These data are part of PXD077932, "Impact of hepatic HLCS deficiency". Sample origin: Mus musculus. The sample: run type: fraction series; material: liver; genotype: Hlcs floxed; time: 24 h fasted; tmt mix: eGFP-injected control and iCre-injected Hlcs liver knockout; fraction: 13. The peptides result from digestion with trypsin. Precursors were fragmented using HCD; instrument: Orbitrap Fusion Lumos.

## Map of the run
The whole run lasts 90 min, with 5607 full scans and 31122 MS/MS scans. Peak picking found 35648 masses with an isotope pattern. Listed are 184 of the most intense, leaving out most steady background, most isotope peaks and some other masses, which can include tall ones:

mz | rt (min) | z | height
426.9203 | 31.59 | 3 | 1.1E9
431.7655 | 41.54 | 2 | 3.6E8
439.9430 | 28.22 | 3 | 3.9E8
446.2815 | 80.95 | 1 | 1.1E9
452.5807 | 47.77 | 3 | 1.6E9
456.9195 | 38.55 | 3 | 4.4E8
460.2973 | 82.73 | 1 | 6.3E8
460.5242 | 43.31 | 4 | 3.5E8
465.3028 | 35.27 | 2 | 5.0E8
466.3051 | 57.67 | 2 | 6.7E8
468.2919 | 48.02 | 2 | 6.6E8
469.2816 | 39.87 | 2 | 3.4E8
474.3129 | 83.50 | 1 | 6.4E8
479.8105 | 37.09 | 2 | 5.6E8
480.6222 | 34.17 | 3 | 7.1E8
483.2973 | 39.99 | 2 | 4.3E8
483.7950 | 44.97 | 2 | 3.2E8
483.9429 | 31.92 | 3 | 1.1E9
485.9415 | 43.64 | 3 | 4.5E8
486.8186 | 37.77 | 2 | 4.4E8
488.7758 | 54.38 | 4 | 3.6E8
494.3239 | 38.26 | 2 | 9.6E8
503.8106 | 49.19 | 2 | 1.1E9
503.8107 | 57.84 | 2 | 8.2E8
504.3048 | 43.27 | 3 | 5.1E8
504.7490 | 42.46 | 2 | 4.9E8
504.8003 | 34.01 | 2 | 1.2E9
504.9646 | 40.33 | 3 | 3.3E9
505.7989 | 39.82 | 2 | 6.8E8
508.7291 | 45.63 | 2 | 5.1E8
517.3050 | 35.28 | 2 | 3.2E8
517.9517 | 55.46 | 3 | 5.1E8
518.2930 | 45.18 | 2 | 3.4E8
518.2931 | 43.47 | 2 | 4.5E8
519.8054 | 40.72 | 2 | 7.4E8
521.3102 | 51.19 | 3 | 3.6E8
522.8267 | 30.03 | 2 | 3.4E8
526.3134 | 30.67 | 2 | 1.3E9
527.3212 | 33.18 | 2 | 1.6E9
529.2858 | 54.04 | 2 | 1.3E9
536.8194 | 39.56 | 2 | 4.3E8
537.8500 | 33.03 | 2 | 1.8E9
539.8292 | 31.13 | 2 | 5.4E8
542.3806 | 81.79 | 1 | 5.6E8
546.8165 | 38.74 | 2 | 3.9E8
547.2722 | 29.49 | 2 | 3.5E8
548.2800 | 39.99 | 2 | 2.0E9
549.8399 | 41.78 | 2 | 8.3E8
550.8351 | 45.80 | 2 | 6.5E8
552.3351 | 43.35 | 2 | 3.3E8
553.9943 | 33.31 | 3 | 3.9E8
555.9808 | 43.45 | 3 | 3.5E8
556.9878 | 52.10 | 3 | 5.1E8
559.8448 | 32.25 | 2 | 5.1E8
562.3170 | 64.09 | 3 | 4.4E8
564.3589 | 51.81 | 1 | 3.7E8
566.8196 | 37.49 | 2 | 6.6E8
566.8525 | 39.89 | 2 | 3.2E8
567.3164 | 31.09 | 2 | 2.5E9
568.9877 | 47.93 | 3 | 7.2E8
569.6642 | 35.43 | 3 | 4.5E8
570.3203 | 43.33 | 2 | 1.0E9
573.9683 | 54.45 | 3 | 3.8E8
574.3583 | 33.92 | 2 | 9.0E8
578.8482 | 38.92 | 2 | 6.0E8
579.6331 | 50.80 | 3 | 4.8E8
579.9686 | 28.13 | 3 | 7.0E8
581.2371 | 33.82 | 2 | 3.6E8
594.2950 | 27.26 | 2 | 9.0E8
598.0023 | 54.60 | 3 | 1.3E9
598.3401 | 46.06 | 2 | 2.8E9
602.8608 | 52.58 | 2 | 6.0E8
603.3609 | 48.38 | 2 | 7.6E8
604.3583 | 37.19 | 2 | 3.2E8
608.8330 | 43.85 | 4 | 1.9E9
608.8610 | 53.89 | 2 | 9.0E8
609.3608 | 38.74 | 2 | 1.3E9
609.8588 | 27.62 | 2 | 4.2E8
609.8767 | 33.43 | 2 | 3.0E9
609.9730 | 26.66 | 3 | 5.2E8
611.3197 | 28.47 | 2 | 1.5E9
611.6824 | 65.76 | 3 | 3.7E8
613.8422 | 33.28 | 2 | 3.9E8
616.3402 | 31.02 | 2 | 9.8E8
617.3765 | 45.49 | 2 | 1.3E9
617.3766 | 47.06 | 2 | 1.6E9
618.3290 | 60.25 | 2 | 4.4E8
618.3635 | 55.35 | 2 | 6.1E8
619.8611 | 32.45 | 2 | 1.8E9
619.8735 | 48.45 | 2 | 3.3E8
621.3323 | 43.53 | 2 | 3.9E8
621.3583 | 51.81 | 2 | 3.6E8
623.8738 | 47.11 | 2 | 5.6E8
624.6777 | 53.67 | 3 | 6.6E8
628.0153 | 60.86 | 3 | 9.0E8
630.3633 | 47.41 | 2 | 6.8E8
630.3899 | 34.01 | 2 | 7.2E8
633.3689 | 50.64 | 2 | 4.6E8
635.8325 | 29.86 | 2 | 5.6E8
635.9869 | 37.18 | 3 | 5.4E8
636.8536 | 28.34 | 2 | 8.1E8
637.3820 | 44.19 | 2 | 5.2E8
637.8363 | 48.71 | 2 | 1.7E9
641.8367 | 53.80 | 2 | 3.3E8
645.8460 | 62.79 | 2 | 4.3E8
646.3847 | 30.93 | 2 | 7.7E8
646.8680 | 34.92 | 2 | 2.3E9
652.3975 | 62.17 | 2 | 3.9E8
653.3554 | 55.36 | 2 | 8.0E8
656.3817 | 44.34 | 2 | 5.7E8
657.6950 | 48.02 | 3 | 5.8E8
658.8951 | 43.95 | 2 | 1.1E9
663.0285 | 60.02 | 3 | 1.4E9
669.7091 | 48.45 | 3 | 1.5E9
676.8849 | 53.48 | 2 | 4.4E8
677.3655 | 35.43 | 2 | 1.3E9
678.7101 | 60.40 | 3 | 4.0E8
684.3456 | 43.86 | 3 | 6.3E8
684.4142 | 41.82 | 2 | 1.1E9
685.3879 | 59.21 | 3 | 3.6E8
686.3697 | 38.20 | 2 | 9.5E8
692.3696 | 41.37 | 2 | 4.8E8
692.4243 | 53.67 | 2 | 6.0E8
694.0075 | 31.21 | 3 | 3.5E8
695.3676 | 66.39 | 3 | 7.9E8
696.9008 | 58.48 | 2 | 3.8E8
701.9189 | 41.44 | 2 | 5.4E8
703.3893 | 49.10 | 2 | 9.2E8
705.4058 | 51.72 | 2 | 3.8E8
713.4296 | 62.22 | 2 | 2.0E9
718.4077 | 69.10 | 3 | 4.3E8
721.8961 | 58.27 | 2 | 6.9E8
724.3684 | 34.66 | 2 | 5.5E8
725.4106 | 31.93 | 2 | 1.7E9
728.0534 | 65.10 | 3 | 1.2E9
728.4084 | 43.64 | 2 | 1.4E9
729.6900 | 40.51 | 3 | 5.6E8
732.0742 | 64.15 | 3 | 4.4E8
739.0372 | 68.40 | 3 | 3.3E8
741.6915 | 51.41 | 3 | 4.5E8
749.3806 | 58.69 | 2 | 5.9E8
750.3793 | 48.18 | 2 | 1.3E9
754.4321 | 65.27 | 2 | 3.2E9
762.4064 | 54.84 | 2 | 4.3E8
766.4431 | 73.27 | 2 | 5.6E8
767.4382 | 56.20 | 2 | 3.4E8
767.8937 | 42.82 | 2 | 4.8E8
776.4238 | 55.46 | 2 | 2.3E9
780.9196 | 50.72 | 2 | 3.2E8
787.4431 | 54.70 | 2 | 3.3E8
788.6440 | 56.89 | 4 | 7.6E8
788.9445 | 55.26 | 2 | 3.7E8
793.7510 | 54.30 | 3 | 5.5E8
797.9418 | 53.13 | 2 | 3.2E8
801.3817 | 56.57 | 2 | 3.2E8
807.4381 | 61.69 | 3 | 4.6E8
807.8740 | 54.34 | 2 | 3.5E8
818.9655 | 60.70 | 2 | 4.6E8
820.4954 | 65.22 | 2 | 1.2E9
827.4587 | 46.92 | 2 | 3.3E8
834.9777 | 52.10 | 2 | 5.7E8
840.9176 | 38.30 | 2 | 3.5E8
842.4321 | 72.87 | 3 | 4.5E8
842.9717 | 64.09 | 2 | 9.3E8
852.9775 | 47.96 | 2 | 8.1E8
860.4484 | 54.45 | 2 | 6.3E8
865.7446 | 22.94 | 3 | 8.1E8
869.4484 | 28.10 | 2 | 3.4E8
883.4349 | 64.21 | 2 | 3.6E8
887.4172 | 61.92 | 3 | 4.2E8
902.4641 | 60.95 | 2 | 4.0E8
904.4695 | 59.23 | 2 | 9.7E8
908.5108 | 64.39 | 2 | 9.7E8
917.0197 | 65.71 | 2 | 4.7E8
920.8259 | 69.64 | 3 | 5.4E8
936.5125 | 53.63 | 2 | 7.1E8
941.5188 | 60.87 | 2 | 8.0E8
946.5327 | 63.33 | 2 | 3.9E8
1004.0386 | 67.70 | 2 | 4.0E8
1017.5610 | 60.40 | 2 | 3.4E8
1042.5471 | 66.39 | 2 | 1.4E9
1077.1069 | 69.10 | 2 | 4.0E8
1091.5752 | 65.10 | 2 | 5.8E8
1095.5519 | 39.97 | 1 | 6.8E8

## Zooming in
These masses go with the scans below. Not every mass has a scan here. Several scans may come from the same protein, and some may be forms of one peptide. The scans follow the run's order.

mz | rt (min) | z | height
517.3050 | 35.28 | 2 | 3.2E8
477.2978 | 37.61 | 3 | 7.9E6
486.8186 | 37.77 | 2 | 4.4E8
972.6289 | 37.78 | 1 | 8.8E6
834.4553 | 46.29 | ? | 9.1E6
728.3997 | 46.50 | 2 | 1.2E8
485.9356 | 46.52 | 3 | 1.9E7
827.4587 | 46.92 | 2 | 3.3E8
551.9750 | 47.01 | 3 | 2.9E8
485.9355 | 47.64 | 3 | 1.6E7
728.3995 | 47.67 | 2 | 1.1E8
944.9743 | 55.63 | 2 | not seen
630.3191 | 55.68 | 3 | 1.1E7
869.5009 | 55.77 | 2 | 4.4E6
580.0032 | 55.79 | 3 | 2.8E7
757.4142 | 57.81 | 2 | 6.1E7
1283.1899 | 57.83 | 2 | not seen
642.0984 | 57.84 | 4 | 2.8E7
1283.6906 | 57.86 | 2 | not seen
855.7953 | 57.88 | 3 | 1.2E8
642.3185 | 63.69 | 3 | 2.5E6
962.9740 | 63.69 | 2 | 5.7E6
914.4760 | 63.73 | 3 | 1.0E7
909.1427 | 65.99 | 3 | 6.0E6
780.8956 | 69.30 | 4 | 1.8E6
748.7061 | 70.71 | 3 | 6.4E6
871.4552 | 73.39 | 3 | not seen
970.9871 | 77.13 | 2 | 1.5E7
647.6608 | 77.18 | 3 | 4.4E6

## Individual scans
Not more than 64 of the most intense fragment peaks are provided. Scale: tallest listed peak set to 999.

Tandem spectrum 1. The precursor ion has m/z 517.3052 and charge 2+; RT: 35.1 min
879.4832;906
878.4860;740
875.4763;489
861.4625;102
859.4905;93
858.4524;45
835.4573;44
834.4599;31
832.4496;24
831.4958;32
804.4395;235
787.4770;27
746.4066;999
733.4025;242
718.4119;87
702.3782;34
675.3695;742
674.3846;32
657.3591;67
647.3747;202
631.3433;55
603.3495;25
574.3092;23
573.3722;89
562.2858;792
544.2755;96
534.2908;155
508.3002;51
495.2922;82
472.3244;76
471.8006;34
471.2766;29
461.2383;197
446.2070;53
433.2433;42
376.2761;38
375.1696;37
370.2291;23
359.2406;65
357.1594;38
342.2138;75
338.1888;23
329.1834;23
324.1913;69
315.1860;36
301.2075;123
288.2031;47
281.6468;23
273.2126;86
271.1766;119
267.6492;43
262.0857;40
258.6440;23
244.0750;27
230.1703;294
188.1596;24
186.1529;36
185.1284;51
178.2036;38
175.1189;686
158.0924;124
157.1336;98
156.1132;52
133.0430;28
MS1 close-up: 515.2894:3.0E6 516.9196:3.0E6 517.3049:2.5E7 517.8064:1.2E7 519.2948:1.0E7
Possible sequences: {"(tmt)-AC(cam)TIAIR": "99%"}
Explained peaks:
175.12	y1
288.20	y2
359.24	y3
472.32	y4
573.37	y5
733.40	y6
301.21	b1
461.24	b2
562.29	b3
675.37	b4
746.41	b5
859.49	b6
158.09	y1-NH3
271.18	y2-NH3
342.21	y3-NH3
544.28	b3-H2O
657.36	b4-H2O
273.21	a1
433.24	a2
534.29	a3
647.37	a4
718.41	a5
831.50	a6
508.30	p-H2O^2
157.13	internal IA-CO
185.13	internal IA
244.08	internal C(cam)T-H2O
262.09	internal C(cam)T
357.16	internal C(cam)TI-H2O
375.17	internal C(cam)TI
446.21	internal C(cam)TIA
133.04	imm C(cam)
230.17	whole tag

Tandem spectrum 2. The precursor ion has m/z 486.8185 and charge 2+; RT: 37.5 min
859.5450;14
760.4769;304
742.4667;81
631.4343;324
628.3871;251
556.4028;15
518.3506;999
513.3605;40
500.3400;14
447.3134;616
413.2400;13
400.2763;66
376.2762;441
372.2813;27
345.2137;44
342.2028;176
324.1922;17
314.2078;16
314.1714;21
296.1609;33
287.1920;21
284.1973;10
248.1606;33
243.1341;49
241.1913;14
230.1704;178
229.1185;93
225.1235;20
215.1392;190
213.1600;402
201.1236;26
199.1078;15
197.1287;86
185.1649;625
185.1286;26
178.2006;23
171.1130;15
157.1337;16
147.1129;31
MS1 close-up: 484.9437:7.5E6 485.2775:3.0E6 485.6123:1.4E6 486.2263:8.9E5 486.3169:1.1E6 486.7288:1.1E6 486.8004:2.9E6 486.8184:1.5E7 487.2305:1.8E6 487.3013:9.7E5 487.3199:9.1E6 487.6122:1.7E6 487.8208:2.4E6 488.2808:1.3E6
Possible sequences: {"LVEIAAK(tmt)": "99%"}
Explained peaks:
376.28	y1
447.31	y2
518.35	y3
631.43	y4
760.48	y5
859.55	y6
213.16	b2
342.20	b3
500.34	y3-H2O
742.47	y5-H2O
324.19	b3-H2O
185.16	a2
314.21	a3
157.13	internal IA-CO
185.13	internal IA
201.12	internal VE-CO
215.14	internal EI-CO
225.12	internal EI-H2O
229.12	internal VE
243.13	internal EI
296.16	internal EIA-H2O
314.17	internal EIA
413.24	internal VEIA
230.17	whole tag

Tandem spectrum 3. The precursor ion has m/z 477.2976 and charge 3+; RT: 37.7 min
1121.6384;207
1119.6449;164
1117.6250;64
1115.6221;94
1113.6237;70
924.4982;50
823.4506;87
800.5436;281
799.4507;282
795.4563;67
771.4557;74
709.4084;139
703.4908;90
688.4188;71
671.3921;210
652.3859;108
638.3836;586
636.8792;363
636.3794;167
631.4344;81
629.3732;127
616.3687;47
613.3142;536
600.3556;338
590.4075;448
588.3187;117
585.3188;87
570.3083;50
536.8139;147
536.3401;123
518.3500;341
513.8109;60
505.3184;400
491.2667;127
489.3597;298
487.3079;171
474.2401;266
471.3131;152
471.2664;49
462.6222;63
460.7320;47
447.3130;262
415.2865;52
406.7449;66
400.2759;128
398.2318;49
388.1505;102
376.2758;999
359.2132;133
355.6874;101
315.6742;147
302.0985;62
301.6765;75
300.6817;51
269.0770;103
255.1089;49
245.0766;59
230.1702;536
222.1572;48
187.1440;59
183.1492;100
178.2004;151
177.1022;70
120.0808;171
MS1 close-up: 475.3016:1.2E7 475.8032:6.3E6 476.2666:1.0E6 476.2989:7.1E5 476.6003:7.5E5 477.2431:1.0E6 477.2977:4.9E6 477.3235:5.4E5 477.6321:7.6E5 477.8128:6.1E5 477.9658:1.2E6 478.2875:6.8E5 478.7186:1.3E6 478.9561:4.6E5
Possible sequences: {"(tmt)-EDRPITIK(tmt)": "99%"}
Explained peaks:
376.28	y1
489.36	y2
590.41	y3
703.49	y4
800.54	y5
536.34	y7^2
359.21	b1
474.24	b2
315.67	b3^2
471.27	b6^2
613.31	b3-NH3
355.69	b4-NH3^2
823.45	b5-NH3
924.50	b6-NH3
230.17	whole tag

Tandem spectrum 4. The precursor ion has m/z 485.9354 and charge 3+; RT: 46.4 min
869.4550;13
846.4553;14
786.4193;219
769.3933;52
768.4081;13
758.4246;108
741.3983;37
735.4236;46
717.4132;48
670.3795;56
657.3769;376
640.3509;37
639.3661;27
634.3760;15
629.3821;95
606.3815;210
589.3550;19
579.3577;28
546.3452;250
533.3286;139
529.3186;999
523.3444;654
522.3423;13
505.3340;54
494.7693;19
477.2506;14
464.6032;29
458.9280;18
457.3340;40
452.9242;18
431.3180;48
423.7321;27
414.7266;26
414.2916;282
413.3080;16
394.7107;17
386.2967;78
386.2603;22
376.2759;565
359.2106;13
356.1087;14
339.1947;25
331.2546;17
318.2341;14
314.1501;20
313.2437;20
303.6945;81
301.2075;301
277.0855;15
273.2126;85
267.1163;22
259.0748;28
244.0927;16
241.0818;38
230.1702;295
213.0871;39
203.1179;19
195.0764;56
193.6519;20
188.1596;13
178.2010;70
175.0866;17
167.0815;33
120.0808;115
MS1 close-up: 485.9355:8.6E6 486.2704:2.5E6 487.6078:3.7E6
Possible sequences: {"(tmt)-AIDQEM(ox)FK(tmt)": "99%"}
Explained peaks:
376.28	y1
523.34	y2
670.38	y3
301.21	b1
414.29	b2
529.32	b3
657.38	b4
786.42	b5
505.33	y2-H2O
606.38	y3-CH4SO
735.42	y4-CH4SO
639.37	b4-H2O
640.35	b4-NH3
768.41	b5-H2O
769.39	b5-NH3
869.46	b6-CH4SO
273.21	a1
386.30	a2
629.38	a4
758.42	a5
464.60	p-CH4SO^3
244.09	internal DQ
259.07	internal EM(ox)-H2O
277.09	internal EM(ox)
120.08	imm F
230.17	whole tag

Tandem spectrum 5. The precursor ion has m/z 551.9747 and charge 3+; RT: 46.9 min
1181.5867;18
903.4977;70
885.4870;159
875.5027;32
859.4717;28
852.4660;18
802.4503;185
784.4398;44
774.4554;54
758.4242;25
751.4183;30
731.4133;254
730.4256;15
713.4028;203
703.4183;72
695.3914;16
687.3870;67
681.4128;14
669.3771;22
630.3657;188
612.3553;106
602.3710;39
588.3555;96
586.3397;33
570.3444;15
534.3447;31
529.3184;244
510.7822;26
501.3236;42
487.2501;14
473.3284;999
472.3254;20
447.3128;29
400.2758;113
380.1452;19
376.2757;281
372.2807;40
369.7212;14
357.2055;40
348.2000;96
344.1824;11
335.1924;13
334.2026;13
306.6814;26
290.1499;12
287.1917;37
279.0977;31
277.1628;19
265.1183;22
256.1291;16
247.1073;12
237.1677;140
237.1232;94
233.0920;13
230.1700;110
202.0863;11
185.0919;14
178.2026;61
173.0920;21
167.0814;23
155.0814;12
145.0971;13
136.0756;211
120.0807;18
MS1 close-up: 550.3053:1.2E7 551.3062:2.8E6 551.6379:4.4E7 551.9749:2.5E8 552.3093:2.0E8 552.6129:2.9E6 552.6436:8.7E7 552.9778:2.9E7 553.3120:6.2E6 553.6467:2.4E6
Possible sequences: {"(tmt)-GLETTATYDPK(tmt)": "99%"}
Explained peaks:
376.28	y1
473.33	y2
237.17	y2^2
588.36	y3
751.42	y4
852.47	y5
287.19	b1
400.28	b2
529.32	b3
630.37	b4
731.41	b5
802.45	b6
903.50	b7
1181.59	b9
570.34	y3-H2O
612.36	b4-H2O
713.40	b5-H2O
784.44	b6-H2O
885.49	b7-H2O
372.28	a2
501.32	a3
602.37	a4
703.42	a5
774.46	a6
875.50	a7
145.10	internal TA-CO
155.08	internal TA-H2O
173.09	internal TA
237.12	internal TY-CO
247.11	internal TY-H2O
265.12	internal TY
279.10	internal YD
344.18	internal LET
380.15	internal TYD
136.08	imm Y
230.17	whole tag

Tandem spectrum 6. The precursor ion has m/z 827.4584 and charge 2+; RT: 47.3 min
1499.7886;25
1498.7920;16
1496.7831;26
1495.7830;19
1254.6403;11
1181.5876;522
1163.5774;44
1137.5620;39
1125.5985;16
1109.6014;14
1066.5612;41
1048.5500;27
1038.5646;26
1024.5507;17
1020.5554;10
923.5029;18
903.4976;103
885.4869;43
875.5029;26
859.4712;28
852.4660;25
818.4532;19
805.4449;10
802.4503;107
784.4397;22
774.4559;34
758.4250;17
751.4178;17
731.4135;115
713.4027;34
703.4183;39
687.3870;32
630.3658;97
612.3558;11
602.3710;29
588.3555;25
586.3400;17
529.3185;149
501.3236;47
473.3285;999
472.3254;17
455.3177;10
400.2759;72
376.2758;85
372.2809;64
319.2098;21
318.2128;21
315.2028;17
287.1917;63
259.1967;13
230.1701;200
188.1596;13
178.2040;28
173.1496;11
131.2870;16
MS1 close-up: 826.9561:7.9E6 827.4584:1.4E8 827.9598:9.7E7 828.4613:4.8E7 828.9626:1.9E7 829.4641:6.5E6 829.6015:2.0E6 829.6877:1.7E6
Same neutral mass as scan 5, in a different charge state and at about the same time. Shared peaks include that scan's b6, b7, b9, y1, y2, y3, y4 and y5.
Possible sequences: {"(tmt)-GLETTATYDPK(tmt)": "99%"}
Explained peaks:
376.28	y1
473.33	y2
588.36	y3
751.42	y4
852.47	y5
923.50	y6
1024.55	y7
1125.60	y8
1254.64	y9
287.19	b1
400.28	b2
529.32	b3
630.37	b4
731.41	b5
802.45	b6
903.50	b7
1066.56	b8
1181.59	b9
455.32	y2-H2O
612.36	b4-H2O
713.40	b5-H2O
784.44	b6-H2O
885.49	b7-H2O
1048.55	b8-H2O
1163.58	b9-H2O
259.20	a1
372.28	a2
501.32	a3
602.37	a4
703.42	a5
774.46	a6
875.50	a7
1038.56	a8
818.45	p-H2O^2
230.17	whole tag

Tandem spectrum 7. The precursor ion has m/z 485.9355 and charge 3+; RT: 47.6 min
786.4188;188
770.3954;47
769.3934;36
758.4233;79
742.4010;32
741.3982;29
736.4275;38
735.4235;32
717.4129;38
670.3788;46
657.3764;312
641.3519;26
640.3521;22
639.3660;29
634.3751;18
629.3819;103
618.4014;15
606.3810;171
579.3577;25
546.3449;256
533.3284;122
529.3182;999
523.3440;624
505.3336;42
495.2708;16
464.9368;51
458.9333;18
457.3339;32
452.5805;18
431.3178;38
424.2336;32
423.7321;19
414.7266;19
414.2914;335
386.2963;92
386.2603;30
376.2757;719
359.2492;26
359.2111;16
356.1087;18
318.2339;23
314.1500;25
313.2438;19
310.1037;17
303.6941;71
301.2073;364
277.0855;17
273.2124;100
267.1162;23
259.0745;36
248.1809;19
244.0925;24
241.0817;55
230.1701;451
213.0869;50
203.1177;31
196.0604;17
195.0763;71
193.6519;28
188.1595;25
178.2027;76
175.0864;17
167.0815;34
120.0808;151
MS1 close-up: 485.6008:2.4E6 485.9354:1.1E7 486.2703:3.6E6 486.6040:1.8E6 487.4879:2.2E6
The same precursor as scan 4. Recurring here: scan 4's b1, b2, b3, b4, b5, y1, y2 and y3.
Possible sequences: {"(tmt)-AIDQEM(ox)FK(tmt)": "99%"}
Explained peaks:
376.28	y1
523.34	y2
670.38	y3
301.21	b1
414.29	b2
529.32	b3
657.38	b4
786.42	b5
359.25	y1-NH3
505.33	y2-H2O
606.38	y3-CH4SO
735.42	y4-CH4SO
639.37	b4-H2O
640.35	b4-NH3
769.39	b5-NH3
273.21	a1
386.30	a2
629.38	a4
758.42	a5
244.09	internal DQ
259.07	internal EM(ox)-H2O
277.09	internal EM(ox)
120.08	imm F
230.17	whole tag

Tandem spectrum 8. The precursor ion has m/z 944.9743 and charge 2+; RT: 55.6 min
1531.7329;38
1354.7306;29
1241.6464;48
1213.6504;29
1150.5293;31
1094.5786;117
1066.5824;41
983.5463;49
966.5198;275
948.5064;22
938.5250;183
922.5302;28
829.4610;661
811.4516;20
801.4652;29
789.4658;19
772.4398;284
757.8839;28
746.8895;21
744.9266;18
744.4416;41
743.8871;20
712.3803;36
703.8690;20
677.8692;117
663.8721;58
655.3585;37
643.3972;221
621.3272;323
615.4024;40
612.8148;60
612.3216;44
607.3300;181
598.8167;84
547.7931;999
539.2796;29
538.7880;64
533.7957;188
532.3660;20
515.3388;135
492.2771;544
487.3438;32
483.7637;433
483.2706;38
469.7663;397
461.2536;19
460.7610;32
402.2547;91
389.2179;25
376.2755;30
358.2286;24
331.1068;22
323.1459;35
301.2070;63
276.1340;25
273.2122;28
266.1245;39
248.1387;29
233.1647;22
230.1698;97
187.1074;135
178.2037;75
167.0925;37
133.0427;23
Possible sequences: {"(tmt)-ATLQEGHQFLC(cam)STPA": "99%"}
Explained peaks:
187.11	y2
301.21	b1
402.25	b2
515.34	b3
643.40	b4
772.44	b5
829.46	b6
966.52	b7
483.76	b7^2
1094.58	b8
547.79	b8^2
1241.65	b9
621.33	b9^2
1354.73	b10
677.87	b10^2
757.88	b11^2
811.45	b6-H2O
948.51	b7-H2O
538.79	b8-H2O^2
539.28	b8-NH3^2
612.32	b9-H2O^2
612.81	b9-NH3^2
273.21	a1
487.34	a3
615.40	a4
744.44	a5
801.47	a6
938.53	a7
1066.58	a8
1213.65	a9
248.14	internal QF-CO
266.12	internal HQ
276.13	internal QF
323.15	internal GHQ
389.22	internal QFL
133.04	imm C(cam)
230.17	whole tag

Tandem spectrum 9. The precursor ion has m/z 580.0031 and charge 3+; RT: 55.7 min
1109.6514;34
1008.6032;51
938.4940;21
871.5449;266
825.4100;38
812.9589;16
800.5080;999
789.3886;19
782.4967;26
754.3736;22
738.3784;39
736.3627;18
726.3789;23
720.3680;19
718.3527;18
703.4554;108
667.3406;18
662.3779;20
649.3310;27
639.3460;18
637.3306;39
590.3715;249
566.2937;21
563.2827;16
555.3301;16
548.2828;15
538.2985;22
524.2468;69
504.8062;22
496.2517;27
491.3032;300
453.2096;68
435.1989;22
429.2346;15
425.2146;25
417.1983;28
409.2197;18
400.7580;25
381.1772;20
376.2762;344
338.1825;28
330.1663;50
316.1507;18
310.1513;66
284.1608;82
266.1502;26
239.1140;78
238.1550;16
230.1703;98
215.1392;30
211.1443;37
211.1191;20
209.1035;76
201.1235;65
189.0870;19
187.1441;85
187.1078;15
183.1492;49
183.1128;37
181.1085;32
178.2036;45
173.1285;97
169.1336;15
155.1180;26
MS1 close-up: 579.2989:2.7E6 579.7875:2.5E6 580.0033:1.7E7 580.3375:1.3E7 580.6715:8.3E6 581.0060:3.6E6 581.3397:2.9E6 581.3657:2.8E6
Possible sequences: {"LSTLDVTHAPLVDK(tmt)": "99%"}
Explained peaks:
376.28	y1
491.30	y2
590.37	y3
703.46	y4
800.51	y5
400.76	y5^2
871.54	y6
1008.60	y7
504.81	y7^2
1109.65	y8
555.33	y8^2
662.38	y10^2
812.96	y13^2
201.12	b2
938.49	b9
782.50	y5-H2O
183.11	b2-H2O
284.16	b3-H2O
173.13	a2
181.11	internal HA-CO
183.15	internal PL-CO
187.14	internal TL-CO
189.09	internal ST
209.10	internal HA
211.12	internal TH-CO
211.14	internal PL
215.14	internal TL
239.11	internal TH
310.15	internal THA
316.15	internal DVT
330.17	internal TLD
338.18	internal VTH
409.22	internal VTHA
417.20	internal STLD
429.23	internal TLDV
453.21	internal DVTH
230.17	whole tag

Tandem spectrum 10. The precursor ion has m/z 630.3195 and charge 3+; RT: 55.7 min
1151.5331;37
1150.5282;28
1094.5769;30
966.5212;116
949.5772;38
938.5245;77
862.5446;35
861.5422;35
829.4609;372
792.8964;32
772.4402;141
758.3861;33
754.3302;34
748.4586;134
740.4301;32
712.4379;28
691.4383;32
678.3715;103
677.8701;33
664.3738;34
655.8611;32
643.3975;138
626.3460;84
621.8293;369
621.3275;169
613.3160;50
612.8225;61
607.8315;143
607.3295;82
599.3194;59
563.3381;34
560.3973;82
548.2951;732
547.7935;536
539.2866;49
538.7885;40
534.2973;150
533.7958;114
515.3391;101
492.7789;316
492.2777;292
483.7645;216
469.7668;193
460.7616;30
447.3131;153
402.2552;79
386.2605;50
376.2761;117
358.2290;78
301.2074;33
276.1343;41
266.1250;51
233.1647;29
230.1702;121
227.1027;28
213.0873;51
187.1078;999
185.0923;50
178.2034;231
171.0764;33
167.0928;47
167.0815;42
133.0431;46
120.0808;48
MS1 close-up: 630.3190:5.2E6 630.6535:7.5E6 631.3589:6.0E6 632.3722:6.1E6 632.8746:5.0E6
Same neutral mass as scan 8, at another charge and at about the same time. Recurring here: scan 8's b6, b7, b7^2, b8, b8^2, b9^2, b10^2 and y2.
Possible sequences: {"(tmt)-ATLQEGHQFLC(cam)STPA": "99%"}
Explained peaks:
187.11	y2
301.21	b1
402.26	b2
515.34	b3
643.40	b4
772.44	b5
829.46	b6
966.52	b7
483.76	b7^2
1094.58	b8
547.79	b8^2
621.33	b9^2
677.87	b10^2
538.79	b8-H2O^2
938.52	a7
266.13	internal HQ
276.13	internal QF
120.08	imm F
133.04	imm C(cam)
230.17	whole tag
539.29	b8-H2O^2 isotope
548.30	b8^2 isotope

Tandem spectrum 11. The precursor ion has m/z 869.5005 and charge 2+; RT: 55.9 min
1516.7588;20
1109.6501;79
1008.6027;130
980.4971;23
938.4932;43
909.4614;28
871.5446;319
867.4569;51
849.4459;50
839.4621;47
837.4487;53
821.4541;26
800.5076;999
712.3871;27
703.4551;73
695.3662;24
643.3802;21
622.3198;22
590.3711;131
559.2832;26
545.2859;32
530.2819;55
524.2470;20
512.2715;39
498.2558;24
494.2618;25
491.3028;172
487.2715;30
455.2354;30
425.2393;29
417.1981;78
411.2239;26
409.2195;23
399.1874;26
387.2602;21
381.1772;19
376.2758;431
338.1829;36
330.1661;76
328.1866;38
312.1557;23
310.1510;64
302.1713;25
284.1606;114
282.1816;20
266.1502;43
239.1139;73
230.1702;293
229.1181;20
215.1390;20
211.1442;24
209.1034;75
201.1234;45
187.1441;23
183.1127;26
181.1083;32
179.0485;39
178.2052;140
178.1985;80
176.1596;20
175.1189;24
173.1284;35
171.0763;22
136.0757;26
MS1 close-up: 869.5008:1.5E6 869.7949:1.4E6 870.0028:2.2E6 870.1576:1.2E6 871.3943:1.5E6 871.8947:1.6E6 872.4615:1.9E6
Same neutral mass as scan 9, in a different charge state and at about the same time. Shared peaks include scan 9's y1, y2, y3, y4, y5, y6, y7 and y8.
Possible sequences: {"LSTLDVTHAPLVDK(tmt)": "90%", "LSTDLVTHAPLVDK(tmt)": "10%"}
The order of two neighbouring residues is in doubt.
Explained peaks (first sequence):
376.28	y1
491.30	y2
590.37	y3
703.46	y4
800.51	y5
871.54	y6
1008.60	y7
1109.65	y8
201.12	b2
302.17	b3
530.28	b5
867.46	b8
938.49	b9
183.11	b2-H2O
284.16	b3-H2O
512.27	b5-H2O
712.39	b7-H2O
849.45	b8-H2O
173.13	a2
839.46	a8
181.11	internal HA-CO
187.14	internal TL-CO
209.10	internal HA
211.14	internal PL
215.14	internal TL
229.12	internal LD
239.11	internal TH
282.18	internal APL
310.15	internal THA
312.16	internal TLD-H2O
328.19	internal LDV
330.17	internal TLD
338.18	internal VTH
409.22	internal VTHA
417.20	internal STLD
425.24	internal PLVD
230.17	whole tag

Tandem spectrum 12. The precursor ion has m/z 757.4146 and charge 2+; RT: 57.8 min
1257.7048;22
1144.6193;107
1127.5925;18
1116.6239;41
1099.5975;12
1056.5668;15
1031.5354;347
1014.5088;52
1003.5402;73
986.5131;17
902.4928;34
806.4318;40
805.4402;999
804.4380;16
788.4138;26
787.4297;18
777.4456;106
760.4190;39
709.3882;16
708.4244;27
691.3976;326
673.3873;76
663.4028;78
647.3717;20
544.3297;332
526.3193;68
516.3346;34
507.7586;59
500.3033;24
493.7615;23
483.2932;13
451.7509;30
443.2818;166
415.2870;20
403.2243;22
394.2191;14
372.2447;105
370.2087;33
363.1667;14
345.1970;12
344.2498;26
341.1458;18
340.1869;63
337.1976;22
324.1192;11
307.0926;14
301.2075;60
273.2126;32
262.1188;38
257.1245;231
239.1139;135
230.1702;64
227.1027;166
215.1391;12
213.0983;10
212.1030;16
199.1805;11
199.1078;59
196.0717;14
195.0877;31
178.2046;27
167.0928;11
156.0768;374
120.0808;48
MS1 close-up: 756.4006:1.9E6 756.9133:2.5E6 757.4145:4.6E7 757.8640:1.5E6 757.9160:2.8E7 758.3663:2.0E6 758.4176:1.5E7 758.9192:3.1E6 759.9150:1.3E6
Possible sequences: {"(tmt)-AAATFNPELITH": "99%"}
Explained peaks:
156.08	y1
257.12	y2
370.21	y3
483.29	y4
709.39	y6
301.21	b1
372.24	b2
443.28	b3
544.33	b4
691.40	b5
805.44	b6
902.49	b7
1031.54	b8
1144.62	b9
1257.70	b10
239.11	y2-H2O
526.32	b4-H2O
673.39	b5-H2O
787.43	b6-H2O
788.41	b6-NH3
1014.51	b8-NH3
1127.59	b9-NH3
273.21	a1
344.25	a2
415.29	a3
516.33	a4
663.40	a5
777.45	a6
1003.54	a8
1116.62	a9
199.11	internal PE-CO
212.10	internal NP
215.14	internal IT
227.10	internal PE
262.12	internal FN
340.19	internal PEL
341.15	internal NPE
363.17	internal TFN
120.08	imm F
230.17	whole tag

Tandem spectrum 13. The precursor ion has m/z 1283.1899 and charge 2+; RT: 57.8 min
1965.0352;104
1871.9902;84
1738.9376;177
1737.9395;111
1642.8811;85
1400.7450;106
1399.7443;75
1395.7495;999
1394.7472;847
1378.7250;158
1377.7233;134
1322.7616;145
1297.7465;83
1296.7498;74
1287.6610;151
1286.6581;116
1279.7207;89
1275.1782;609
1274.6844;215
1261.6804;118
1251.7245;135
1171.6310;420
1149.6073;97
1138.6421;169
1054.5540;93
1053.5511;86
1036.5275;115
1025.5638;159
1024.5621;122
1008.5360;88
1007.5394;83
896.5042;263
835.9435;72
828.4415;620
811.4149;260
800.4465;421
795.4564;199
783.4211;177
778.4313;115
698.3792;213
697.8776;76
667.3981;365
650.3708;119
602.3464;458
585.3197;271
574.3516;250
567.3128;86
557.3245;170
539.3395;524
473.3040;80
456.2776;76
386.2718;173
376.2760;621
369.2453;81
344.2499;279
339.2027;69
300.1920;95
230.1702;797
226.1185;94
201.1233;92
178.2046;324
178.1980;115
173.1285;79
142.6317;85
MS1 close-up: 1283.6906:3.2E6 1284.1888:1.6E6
Possible sequences: {"(tmt)-RSEPEPQILDFQTQQYK(tmt)": "99%"}
Explained peaks:
376.28	y1
539.34	y2
667.40	y3
795.46	y4
896.50	y5
1024.56	y6
1171.63	y7
1286.66	y8
1399.74	y9
1737.94	y12
386.27	b1
473.30	b2
602.35	b3
828.44	b5
1053.55	b7
1279.72	b9
1394.75	b10
697.88	b10^2
650.37	y3-NH3
778.43	y4-NH3
1007.54	y6-NH3
456.28	b2-NH3
585.32	b3-NH3
811.41	b5-NH3
1036.53	b7-NH3
1149.61	b8-NH3
1377.72	b10-NH3
574.35	a3
800.45	a5
1025.56	a7
1251.72	a9
1274.68	p-NH3^2
226.12	internal PQ
339.20	internal PQI
567.31	internal PQILD
230.17	whole tag
1008.54	y6-NH3 isotope
1054.55	b7 isotope
1275.18	p-NH3^2 isotope
1287.66	y8 isotope
1378.73	b10-NH3 isotope
1395.75	b10 isotope
1400.75	y9 isotope
1738.94	y12 isotope

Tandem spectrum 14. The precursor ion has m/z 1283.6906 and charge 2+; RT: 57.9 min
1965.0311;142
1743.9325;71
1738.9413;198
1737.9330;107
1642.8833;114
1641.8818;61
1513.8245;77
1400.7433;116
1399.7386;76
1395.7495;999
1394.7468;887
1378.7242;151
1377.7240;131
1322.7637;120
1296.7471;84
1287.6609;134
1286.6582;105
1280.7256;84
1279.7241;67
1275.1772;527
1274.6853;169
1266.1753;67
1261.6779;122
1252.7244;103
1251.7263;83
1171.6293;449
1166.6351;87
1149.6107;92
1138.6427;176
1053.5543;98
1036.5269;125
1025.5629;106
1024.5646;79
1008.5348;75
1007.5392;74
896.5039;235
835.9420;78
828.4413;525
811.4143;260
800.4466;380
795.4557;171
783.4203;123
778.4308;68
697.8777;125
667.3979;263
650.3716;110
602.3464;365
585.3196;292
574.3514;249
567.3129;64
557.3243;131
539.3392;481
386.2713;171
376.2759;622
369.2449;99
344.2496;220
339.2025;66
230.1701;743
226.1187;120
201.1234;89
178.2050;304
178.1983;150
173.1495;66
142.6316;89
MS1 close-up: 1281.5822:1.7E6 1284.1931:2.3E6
Possible sequences: {"(tmt)-RSEPEPQILDFQTQQYK(tmt) as its M+1 isotope": "99%"}
Explained peaks:
376.28	y1
539.34	y2
667.40	y3
795.46	y4
896.50	y5
1024.56	y6
1171.63	y7
1286.66	y8
1399.74	y9
1737.93	y12
386.27	b1
602.35	b3
828.44	b5
1053.55	b7
1166.64	b8
1279.72	b9
1394.75	b10
697.88	b10^2
650.37	y3-NH3
778.43	y4-NH3
1007.54	y6-NH3
585.32	b3-NH3
811.41	b5-NH3
1036.53	b7-NH3
1149.61	b8-NH3
1377.72	b10-NH3
574.35	a3
800.45	a5
1025.56	a7
1138.64	a8
1251.73	a9
1274.69	p-NH3^2
226.12	internal PQ
339.20	internal PQI
567.31	internal PQILD
230.17	whole tag
1008.53	y6-NH3 isotope
1252.72	a9 isotope
1275.18	p-NH3^2 isotope
1280.73	b9 isotope
1287.66	y8 isotope
1378.72	b10-NH3 isotope
1395.75	b10 isotope
1400.74	y9 isotope
1738.94	y12 isotope

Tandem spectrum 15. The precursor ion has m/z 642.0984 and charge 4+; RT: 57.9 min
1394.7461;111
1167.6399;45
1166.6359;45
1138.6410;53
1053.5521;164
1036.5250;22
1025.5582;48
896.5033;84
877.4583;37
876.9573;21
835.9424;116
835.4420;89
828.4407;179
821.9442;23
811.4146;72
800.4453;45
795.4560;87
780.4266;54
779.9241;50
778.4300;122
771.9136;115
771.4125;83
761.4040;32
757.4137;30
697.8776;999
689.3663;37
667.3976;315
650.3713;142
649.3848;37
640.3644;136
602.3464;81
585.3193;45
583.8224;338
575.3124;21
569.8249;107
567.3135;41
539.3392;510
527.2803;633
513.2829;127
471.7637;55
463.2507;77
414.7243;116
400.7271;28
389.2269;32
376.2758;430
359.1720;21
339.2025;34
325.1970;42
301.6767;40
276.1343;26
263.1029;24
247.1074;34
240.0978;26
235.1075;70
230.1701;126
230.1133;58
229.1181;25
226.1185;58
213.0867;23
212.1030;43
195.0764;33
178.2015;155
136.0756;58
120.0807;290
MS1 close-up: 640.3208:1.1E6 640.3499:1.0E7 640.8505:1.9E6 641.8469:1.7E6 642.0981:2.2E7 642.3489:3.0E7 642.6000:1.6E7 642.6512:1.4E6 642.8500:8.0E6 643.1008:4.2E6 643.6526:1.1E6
The same neutral mass as scan 13, in a different charge state and at about the same time. Recurring here: that scan's b7, b10, b10^2, y1, y2, y3, y4 and y5.
Possible sequences: {"(tmt)-RSEPEPQILDFQTQQYK(tmt)": "99%"}
Explained peaks:
376.28	y1
539.34	y2
667.40	y3
795.46	y4
896.50	y5
602.35	b3
301.68	b3^2
828.44	b5
414.72	b5^2
463.25	b6^2
1053.55	b7
527.28	b7^2
1166.64	b8
583.82	b8^2
640.36	b9^2
1394.75	b10
697.88	b10^2
771.41	b11^2
835.44	b12^2
649.38	y3-H2O
650.37	y3-NH3
778.43	y4-NH3
585.32	b3-NH3
811.41	b5-NH3
1036.53	b7-NH3
575.31	b8-NH3^2
689.37	b10-NH3^2
876.96	b13-H2O^2
877.46	b13-NH3^2
800.45	a5
1025.56	a7
1138.64	a8
212.10	internal QT-H2O
226.12	internal PQ
229.12	internal LD
230.11	internal QT
235.11	internal DF-CO
263.10	internal DF
276.13	internal FQ
339.20	internal PQI
567.31	internal PQILD
120.08	imm F
136.08	imm Y
230.17	whole tag
771.91	b11^2 isotope
835.94	b12^2 isotope
1167.64	b8 isotope

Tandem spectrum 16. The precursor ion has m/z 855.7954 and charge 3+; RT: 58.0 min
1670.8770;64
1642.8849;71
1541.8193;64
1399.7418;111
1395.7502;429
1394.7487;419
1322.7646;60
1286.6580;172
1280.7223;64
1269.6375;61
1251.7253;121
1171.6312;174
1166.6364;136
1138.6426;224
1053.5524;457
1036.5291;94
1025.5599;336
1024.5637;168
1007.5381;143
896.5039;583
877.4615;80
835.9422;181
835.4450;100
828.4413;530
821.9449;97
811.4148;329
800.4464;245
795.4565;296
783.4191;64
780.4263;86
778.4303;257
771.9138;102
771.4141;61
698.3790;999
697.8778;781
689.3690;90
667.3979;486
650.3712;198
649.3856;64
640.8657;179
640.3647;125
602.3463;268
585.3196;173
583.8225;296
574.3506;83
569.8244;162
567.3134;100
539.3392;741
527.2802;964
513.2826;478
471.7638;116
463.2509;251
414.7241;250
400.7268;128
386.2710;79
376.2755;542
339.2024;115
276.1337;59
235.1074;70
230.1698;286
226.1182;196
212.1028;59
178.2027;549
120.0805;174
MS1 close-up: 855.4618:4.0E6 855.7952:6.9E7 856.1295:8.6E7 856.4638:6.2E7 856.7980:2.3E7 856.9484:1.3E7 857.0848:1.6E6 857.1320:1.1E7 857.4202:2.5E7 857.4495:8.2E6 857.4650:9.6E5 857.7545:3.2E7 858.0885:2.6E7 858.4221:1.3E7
Same neutral mass as scan 15, at another charge and at about the same time. The peaks in common include scan 15's b10^2, b11^2, b12^2, y1, y2, y3, y4 and y5.
Possible sequences: {"(tmt)-RSEPEPQILDFQTQQYK(tmt)": "99%"}
Explained peaks:
376.28	y1
539.34	y2
667.40	y3
795.46	y4
896.50	y5
1024.56	y6
1171.63	y7
1286.66	y8
1399.74	y9
386.27	b1
602.35	b3
828.44	b5
414.72	b5^2
463.25	b6^2
1053.55	b7
527.28	b7^2
1166.64	b8
583.82	b8^2
640.36	b9^2
1394.75	b10
697.88	b10^2
1541.82	b11
771.41	b11^2
835.45	b12^2
649.39	y3-H2O
650.37	y3-NH3
778.43	y4-NH3
1007.54	y6-NH3
1269.64	y8-NH3
585.32	b3-NH3
811.41	b5-NH3
1036.53	b7-NH3
689.37	b10-NH3^2
574.35	a3
800.45	a5
1025.56	a7
1138.64	a8
226.12	internal PQ
276.13	internal FQ
339.20	internal PQI
567.31	internal PQILD
120.08	imm F
230.17	whole tag
640.87	b9^2 isotope
698.38	b10^2 isotope
771.91	b11^2 isotope
835.94	b12^2 isotope
1395.75	b10 isotope

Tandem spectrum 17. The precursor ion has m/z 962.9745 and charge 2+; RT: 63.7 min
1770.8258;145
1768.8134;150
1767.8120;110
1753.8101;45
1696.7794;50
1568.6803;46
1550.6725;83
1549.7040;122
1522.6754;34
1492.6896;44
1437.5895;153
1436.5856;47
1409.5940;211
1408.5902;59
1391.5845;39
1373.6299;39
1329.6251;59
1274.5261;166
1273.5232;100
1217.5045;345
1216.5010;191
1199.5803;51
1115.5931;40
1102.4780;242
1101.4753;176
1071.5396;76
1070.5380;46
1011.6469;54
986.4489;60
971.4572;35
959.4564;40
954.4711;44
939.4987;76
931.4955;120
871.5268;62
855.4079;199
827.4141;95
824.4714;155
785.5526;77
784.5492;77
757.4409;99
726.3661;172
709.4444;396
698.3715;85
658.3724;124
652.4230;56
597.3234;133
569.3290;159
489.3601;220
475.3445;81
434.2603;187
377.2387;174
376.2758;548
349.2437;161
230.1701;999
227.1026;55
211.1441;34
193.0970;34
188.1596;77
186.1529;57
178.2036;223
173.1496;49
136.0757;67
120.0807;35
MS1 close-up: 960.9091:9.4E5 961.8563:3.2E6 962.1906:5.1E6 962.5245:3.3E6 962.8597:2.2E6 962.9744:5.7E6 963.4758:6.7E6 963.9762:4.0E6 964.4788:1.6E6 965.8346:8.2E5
Possible sequences: {"(tmt)-FGYEEMDN(deam)GYLK(tmt)": "99%"}
Explained peaks:
376.28	y1
489.36	y2
652.42	y3
709.44	y4
824.47	y5
939.50	y6
1070.54	y7
1199.58	y8
377.24	b1
434.26	b2
597.32	b3
726.37	b4
855.41	b5
986.45	b6
1101.48	b7
1216.50	b8
1273.52	b9
1436.59	b10
349.24	a1
569.33	a3
698.37	a4
827.41	a5
1408.59	a10
120.08	imm F
136.08	imm Y
230.17	whole tag

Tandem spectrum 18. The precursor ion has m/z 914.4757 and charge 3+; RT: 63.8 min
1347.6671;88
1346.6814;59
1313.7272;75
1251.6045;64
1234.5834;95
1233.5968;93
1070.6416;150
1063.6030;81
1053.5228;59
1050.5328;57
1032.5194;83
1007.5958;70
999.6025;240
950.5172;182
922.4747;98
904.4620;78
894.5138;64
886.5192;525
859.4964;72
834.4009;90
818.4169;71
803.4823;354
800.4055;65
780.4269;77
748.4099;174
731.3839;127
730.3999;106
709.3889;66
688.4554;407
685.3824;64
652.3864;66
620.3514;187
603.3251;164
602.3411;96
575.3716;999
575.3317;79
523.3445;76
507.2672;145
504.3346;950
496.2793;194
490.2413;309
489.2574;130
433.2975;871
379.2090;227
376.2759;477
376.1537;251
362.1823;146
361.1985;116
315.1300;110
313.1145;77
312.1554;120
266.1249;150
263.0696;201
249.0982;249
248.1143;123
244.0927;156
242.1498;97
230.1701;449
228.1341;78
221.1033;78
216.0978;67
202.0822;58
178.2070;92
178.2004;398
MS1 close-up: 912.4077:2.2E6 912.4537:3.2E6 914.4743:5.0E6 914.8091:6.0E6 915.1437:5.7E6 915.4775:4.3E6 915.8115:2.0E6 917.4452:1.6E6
Possible sequences: {"QHLQIQSSQSNLNEAIM(ox)DLAAGK(tmt)": "99%"}
Explained peaks:
376.28	y1
433.30	y2
504.33	y3
575.37	y4
688.46	y5
803.48	y6
950.52	y7
1063.60	y8
266.12	b2
379.21	b3
507.27	b4
620.35	b5
748.41	b6
922.47	b8
1050.53	b9
1251.60	b11
886.52	y7-CH4SO
999.60	y8-CH4SO
1070.64	y9-CH4SO
1313.73	y11-CH4SO
248.11	b2-H2O
249.10	b2-NH3
361.20	b3-H2O
362.18	b3-NH3
489.26	b4-H2O
490.24	b4-NH3
602.34	b5-H2O
603.33	b5-NH3
730.40	b6-H2O
731.38	b6-NH3
818.42	b7-NH3
904.46	b8-H2O
1032.52	b9-H2O
1233.60	b11-H2O
1234.58	b11-NH3
1346.68	b12-H2O
1347.67	b12-NH3
202.08	internal SN
216.10	internal QS
228.13	internal NL
242.15	internal LQ
244.09	internal NE
263.07	internal M(ox)D
315.13	internal NEA
376.15	internal IM(ox)D
230.17	whole tag

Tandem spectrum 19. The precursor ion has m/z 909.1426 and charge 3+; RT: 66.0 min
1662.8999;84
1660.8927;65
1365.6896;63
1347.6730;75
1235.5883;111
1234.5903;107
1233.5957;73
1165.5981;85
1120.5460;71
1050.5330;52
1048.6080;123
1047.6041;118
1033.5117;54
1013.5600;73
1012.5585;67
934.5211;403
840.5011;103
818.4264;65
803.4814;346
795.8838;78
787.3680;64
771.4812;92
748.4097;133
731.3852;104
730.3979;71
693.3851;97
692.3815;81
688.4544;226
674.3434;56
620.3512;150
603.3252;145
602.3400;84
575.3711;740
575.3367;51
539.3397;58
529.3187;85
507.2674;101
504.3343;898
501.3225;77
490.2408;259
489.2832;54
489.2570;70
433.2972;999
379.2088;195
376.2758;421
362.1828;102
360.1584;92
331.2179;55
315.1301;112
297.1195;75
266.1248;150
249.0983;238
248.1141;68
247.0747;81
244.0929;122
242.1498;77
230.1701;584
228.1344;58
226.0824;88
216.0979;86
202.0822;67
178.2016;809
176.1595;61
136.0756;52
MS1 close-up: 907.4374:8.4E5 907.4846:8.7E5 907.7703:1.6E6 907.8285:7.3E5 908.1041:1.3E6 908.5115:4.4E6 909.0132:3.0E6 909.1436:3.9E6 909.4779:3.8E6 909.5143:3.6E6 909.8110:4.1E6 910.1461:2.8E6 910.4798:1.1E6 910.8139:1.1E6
Relative to scan 18, this peptide measures about 16.00 Da lighter. The peaks in common include scan 18's b6, b9, y1, y2, y3, y4, y5 and y6. Shifted by that mass: that scan's y7 to 934.52, y8 to 1047.60.
Possible sequences: {"QHLQIQSSQSNLNEAIMDLAAGK(tmt)": "99%"}
Explained peaks:
376.28	y1
433.30	y2
504.33	y3
575.37	y4
688.45	y5
803.48	y6
934.52	y7
1047.60	y8
266.12	b2
379.21	b3
507.27	b4
620.35	b5
748.41	b6
1050.53	b9
1165.60	y20-NH3^2
248.11	b2-H2O
249.10	b2-NH3
362.18	b3-NH3
489.26	b4-H2O
490.24	b4-NH3
602.34	b5-H2O
603.33	b5-NH3
730.40	b6-H2O
731.39	b6-NH3
1033.51	b9-NH3
1120.55	b10-NH3
1233.60	b11-H2O
1234.59	b11-NH3
1347.67	b12-NH3
795.88	b14-NH3^2
202.08	internal SN
216.10	internal QS
226.08	internal NE-H2O
228.13	internal NL
242.15	internal LQ
244.09	internal NE
247.07	internal MD
297.12	internal NEA-H2O
315.13	internal NEA
360.16	internal IMD
230.17	whole tag
1048.61	y8 isotope
1235.59	b11-NH3 isotope

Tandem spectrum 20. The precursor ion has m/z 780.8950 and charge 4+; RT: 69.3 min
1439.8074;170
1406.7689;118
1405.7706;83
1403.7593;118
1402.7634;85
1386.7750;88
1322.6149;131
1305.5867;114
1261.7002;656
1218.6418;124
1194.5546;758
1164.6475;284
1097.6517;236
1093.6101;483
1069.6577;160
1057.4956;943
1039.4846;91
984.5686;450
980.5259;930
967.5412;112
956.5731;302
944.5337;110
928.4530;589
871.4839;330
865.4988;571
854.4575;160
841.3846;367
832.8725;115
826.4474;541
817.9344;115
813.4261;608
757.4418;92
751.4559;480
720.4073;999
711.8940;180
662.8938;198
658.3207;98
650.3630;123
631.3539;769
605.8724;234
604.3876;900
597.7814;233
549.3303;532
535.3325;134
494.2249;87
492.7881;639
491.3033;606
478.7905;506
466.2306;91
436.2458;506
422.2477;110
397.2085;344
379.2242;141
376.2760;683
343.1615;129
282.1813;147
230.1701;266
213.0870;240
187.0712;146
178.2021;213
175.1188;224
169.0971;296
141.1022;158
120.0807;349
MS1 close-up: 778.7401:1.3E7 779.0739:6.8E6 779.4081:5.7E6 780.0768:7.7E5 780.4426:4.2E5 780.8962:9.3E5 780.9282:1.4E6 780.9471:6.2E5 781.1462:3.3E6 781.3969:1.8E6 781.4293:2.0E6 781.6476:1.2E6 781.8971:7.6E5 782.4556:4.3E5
Possible sequences: {"(tmt)-REIENLILNDPDFQHEDYNFLTR": "99%"}
Explained peaks:
175.12	y1
650.36	y5
813.43	y6
928.45	y7
1057.50	y8
1194.55	y9
597.78	y9^2
1322.61	y10
841.38	y13^2
757.44	b4
379.22	b4^2
871.48	b5
436.25	b5^2
984.57	b6
492.79	b6^2
1097.65	b7
549.33	b7^2
605.87	b8^2
662.89	b9^2
1439.81	b10
720.41	b10^2
826.45	b12^2
1039.48	y8-H2O
1305.59	y10-NH3
832.87	y13-NH3^2
854.46	b5-NH3
967.54	b6-NH3
711.89	b10-NH3^2
817.93	b12-NH3^2
956.57	a6
1069.66	a7
213.09	internal DP
343.16	internal LND
120.08	imm F
230.17	whole tag

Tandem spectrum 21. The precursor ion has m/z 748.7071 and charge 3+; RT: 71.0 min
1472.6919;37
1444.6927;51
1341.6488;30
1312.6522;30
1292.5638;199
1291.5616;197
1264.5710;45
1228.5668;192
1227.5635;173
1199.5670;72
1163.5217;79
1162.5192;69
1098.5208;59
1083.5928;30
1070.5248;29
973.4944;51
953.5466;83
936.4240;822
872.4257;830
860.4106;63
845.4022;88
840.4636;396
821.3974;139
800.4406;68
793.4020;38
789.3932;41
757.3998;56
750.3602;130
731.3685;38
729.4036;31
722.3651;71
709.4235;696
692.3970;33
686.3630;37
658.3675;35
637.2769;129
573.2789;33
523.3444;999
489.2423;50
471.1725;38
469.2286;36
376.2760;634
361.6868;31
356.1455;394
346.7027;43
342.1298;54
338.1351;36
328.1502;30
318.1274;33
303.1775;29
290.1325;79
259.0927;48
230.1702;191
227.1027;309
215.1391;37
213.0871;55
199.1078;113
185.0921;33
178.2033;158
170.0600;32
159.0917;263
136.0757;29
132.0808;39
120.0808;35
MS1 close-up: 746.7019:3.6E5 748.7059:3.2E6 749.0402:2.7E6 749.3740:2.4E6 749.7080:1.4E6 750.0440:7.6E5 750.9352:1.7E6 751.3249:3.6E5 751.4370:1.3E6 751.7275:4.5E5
Possible sequences: {"M(ox)REFGIADPEEIMWFK(tmt)": "99%"}
Explained peaks:
376.28	y1
523.34	y2
709.42	y3
840.46	y4
953.55	y5
637.28	b5
750.36	b6
821.40	b7
936.42	b8
1162.52	b10
1291.56	b11
692.40	y3-NH3
346.70	y3-NH3^2
573.28	b5-CH4SO
686.36	b6-CH4SO
757.40	b7-CH4SO
872.43	b8-CH4SO
1098.52	b10-CH4SO
1227.56	b11-CH4SO
722.37	a6
793.40	a7
185.09	internal DP-CO
199.11	internal PE-CO
213.09	internal DP
227.10	internal PE
259.09	internal EE
290.13	internal MW-CO
318.13	internal MW
338.14	internal PEE-H2O
342.13	internal DPE
356.15	internal PEE
469.23	internal PEEI
471.17	internal DPEE
120.08	imm F
159.09	imm W
230.17	whole tag
1163.52	b10 isotope
1228.57	b11-CH4SO isotope
1292.56	b11 isotope

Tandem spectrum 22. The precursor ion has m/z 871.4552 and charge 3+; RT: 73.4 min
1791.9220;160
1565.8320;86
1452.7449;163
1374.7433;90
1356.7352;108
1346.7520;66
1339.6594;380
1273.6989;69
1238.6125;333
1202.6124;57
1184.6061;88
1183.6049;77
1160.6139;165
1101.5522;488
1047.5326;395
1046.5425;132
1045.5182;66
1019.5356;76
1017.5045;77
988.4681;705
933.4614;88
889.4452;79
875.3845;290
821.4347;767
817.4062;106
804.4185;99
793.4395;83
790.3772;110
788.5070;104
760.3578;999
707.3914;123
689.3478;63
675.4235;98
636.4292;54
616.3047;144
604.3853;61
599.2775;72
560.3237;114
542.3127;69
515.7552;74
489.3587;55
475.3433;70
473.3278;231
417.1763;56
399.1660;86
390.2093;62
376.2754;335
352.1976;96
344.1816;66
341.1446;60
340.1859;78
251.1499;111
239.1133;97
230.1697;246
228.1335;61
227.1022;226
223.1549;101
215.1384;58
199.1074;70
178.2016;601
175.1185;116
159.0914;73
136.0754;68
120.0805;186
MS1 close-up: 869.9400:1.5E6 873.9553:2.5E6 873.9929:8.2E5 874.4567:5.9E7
Possible sequences: unassigned

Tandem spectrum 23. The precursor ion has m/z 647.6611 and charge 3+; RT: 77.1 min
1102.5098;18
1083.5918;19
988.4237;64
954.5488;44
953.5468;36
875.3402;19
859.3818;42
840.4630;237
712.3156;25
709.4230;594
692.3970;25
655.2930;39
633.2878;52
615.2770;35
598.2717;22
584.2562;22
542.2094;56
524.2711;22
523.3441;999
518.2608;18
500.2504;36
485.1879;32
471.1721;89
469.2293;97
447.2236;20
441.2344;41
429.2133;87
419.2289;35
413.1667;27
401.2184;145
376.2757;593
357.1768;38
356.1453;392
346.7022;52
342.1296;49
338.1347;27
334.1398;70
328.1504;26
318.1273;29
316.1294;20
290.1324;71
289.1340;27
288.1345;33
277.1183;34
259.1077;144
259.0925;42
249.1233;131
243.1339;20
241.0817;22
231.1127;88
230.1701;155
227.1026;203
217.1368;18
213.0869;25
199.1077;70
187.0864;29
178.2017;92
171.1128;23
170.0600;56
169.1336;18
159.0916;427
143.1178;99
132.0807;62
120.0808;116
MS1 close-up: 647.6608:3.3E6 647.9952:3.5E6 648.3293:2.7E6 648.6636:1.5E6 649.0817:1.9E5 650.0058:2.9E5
Against scan 21, the neutral mass is about 303.14 Da lighter. The peaks in common include scan 21's y1, y2, y3, y4 and y5. Shifted by that mass: that scan's b5 to 334.14 (b3 here), b6 to 447.22 (b4 here), b7 to 518.26 (b5 here), b8 to 633.29 (b6 here), b10 to 859.38 (b8 here).
Possible sequences: {"EFGIADPEEIMWFK(tmt)": "99%"}
Explained peaks:
376.28	y1
523.34	y2
709.42	y3
840.46	y4
953.55	y5
277.12	b2
334.14	b3
447.22	b4
518.26	b5
633.29	b6
859.38	b8
988.42	b9
692.40	y3-NH3
346.70	y3-NH3^2
259.11	b2-H2O
316.13	b3-H2O
429.21	b4-H2O
500.25	b5-H2O
615.28	b6-H2O
249.12	a2
419.23	a4
143.12	internal GI-CO
171.11	internal GI
199.11	internal PE-CO
213.09	internal DP
227.10	internal PE
241.08	internal EE-H2O
243.13	internal EI
259.09	internal EE
290.13	internal MW-CO
318.13	internal MW
338.13	internal PEE-H2O
342.13	internal DPE
356.15	internal PEE
357.18	internal GIAD
413.17	internal ADPE
469.23	internal PEEI
471.17	internal DPEE
120.08	imm F
159.09	imm W
230.17	whole tag

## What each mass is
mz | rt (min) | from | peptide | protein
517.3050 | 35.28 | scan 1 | (tmt)-AC(cam)TIAIR | Acox1
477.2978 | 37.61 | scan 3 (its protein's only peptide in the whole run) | (tmt)-EDRPITIK(tmt) | Vps28 (rests on one peptide)
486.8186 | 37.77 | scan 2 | LVEIAAK(tmt) | Acox1
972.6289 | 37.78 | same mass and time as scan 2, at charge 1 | LVEIAAK(tmt) | Acox1
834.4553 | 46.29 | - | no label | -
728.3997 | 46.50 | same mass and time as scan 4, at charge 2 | (tmt)-AIDQEM(ox)FK(tmt) | Gm4952
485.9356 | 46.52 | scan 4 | (tmt)-AIDQEM(ox)FK(tmt) | Gm4952
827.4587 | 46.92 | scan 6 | (tmt)-GLETTATYDPK(tmt) | Acox1
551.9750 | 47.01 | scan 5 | (tmt)-GLETTATYDPK(tmt) | Acox1
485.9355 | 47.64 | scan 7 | (tmt)-AIDQEM(ox)FK(tmt) | Gm4952
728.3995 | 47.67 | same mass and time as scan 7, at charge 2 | (tmt)-AIDQEM(ox)FK(tmt) | Gm4952
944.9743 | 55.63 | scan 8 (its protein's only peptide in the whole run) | (tmt)-ATLQEGHQFLC(cam)STPA | Nudt2 (rests on one peptide)
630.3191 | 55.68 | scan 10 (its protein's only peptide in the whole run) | (tmt)-ATLQEGHQFLC(cam)STPA | Nudt2 (rests on one peptide)
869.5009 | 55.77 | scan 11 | LSTLDVTHAPLVDK(tmt) | Gm4952
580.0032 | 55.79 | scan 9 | LSTLDVTHAPLVDK(tmt) | Gm4952
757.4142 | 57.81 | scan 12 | (tmt)-AAATFNPELITH | Acox1
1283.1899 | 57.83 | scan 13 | (tmt)-RSEPEPQILDFQTQQYK(tmt) | Acox1
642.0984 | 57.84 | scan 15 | (tmt)-RSEPEPQILDFQTQQYK(tmt) | Acox1
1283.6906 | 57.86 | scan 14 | (tmt)-RSEPEPQILDFQTQQYK(tmt) as its M+1 isotope | Acox1
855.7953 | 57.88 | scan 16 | (tmt)-RSEPEPQILDFQTQQYK(tmt) | Acox1
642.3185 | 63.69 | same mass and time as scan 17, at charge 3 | (tmt)-FGYEEMDN(deam)GYLK(tmt) | Acox1
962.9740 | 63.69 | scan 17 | (tmt)-FGYEEMDN(deam)GYLK(tmt) | Acox1
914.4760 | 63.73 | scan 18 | QHLQIQSSQSNLNEAIM(ox)DLAAGK(tmt) | Gm4952
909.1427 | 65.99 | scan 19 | QHLQIQSSQSNLNEAIMDLAAGK(tmt) | Gm4952
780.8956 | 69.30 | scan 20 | (tmt)-REIENLILNDPDFQHEDYNFLTR | Acox1
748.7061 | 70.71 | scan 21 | M(ox)REFGIADPEEIMWFK(tmt) | Acox1
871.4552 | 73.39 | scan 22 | no label | -
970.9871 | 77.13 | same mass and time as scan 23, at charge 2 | EFGIADPEEIMWFK(tmt) | Acox1
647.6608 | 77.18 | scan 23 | EFGIADPEEIMWFK(tmt) | Acox1

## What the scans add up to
- Scans 1, 2, 5, 6, 12, 13, 14, 15, 16, 17, 20, 21 and 23: 9 peptides of Peroxisomal acyl-coenzyme A oxidase 1 (Acox1, Q9R0H0). These scans cover residues 10-21, 34-56, 74-89, 149-159, 230-241, 296-302, 314-330 and 494-500 of its 661 residues.
- Scans 4, 7, 9, 11, 18 and 19: 3 peptides of Glycine N-acyltransferase-like protein (Gm4952, Q5FW57). These scans cover residues 99-121 and 162-183 of its 296 residues.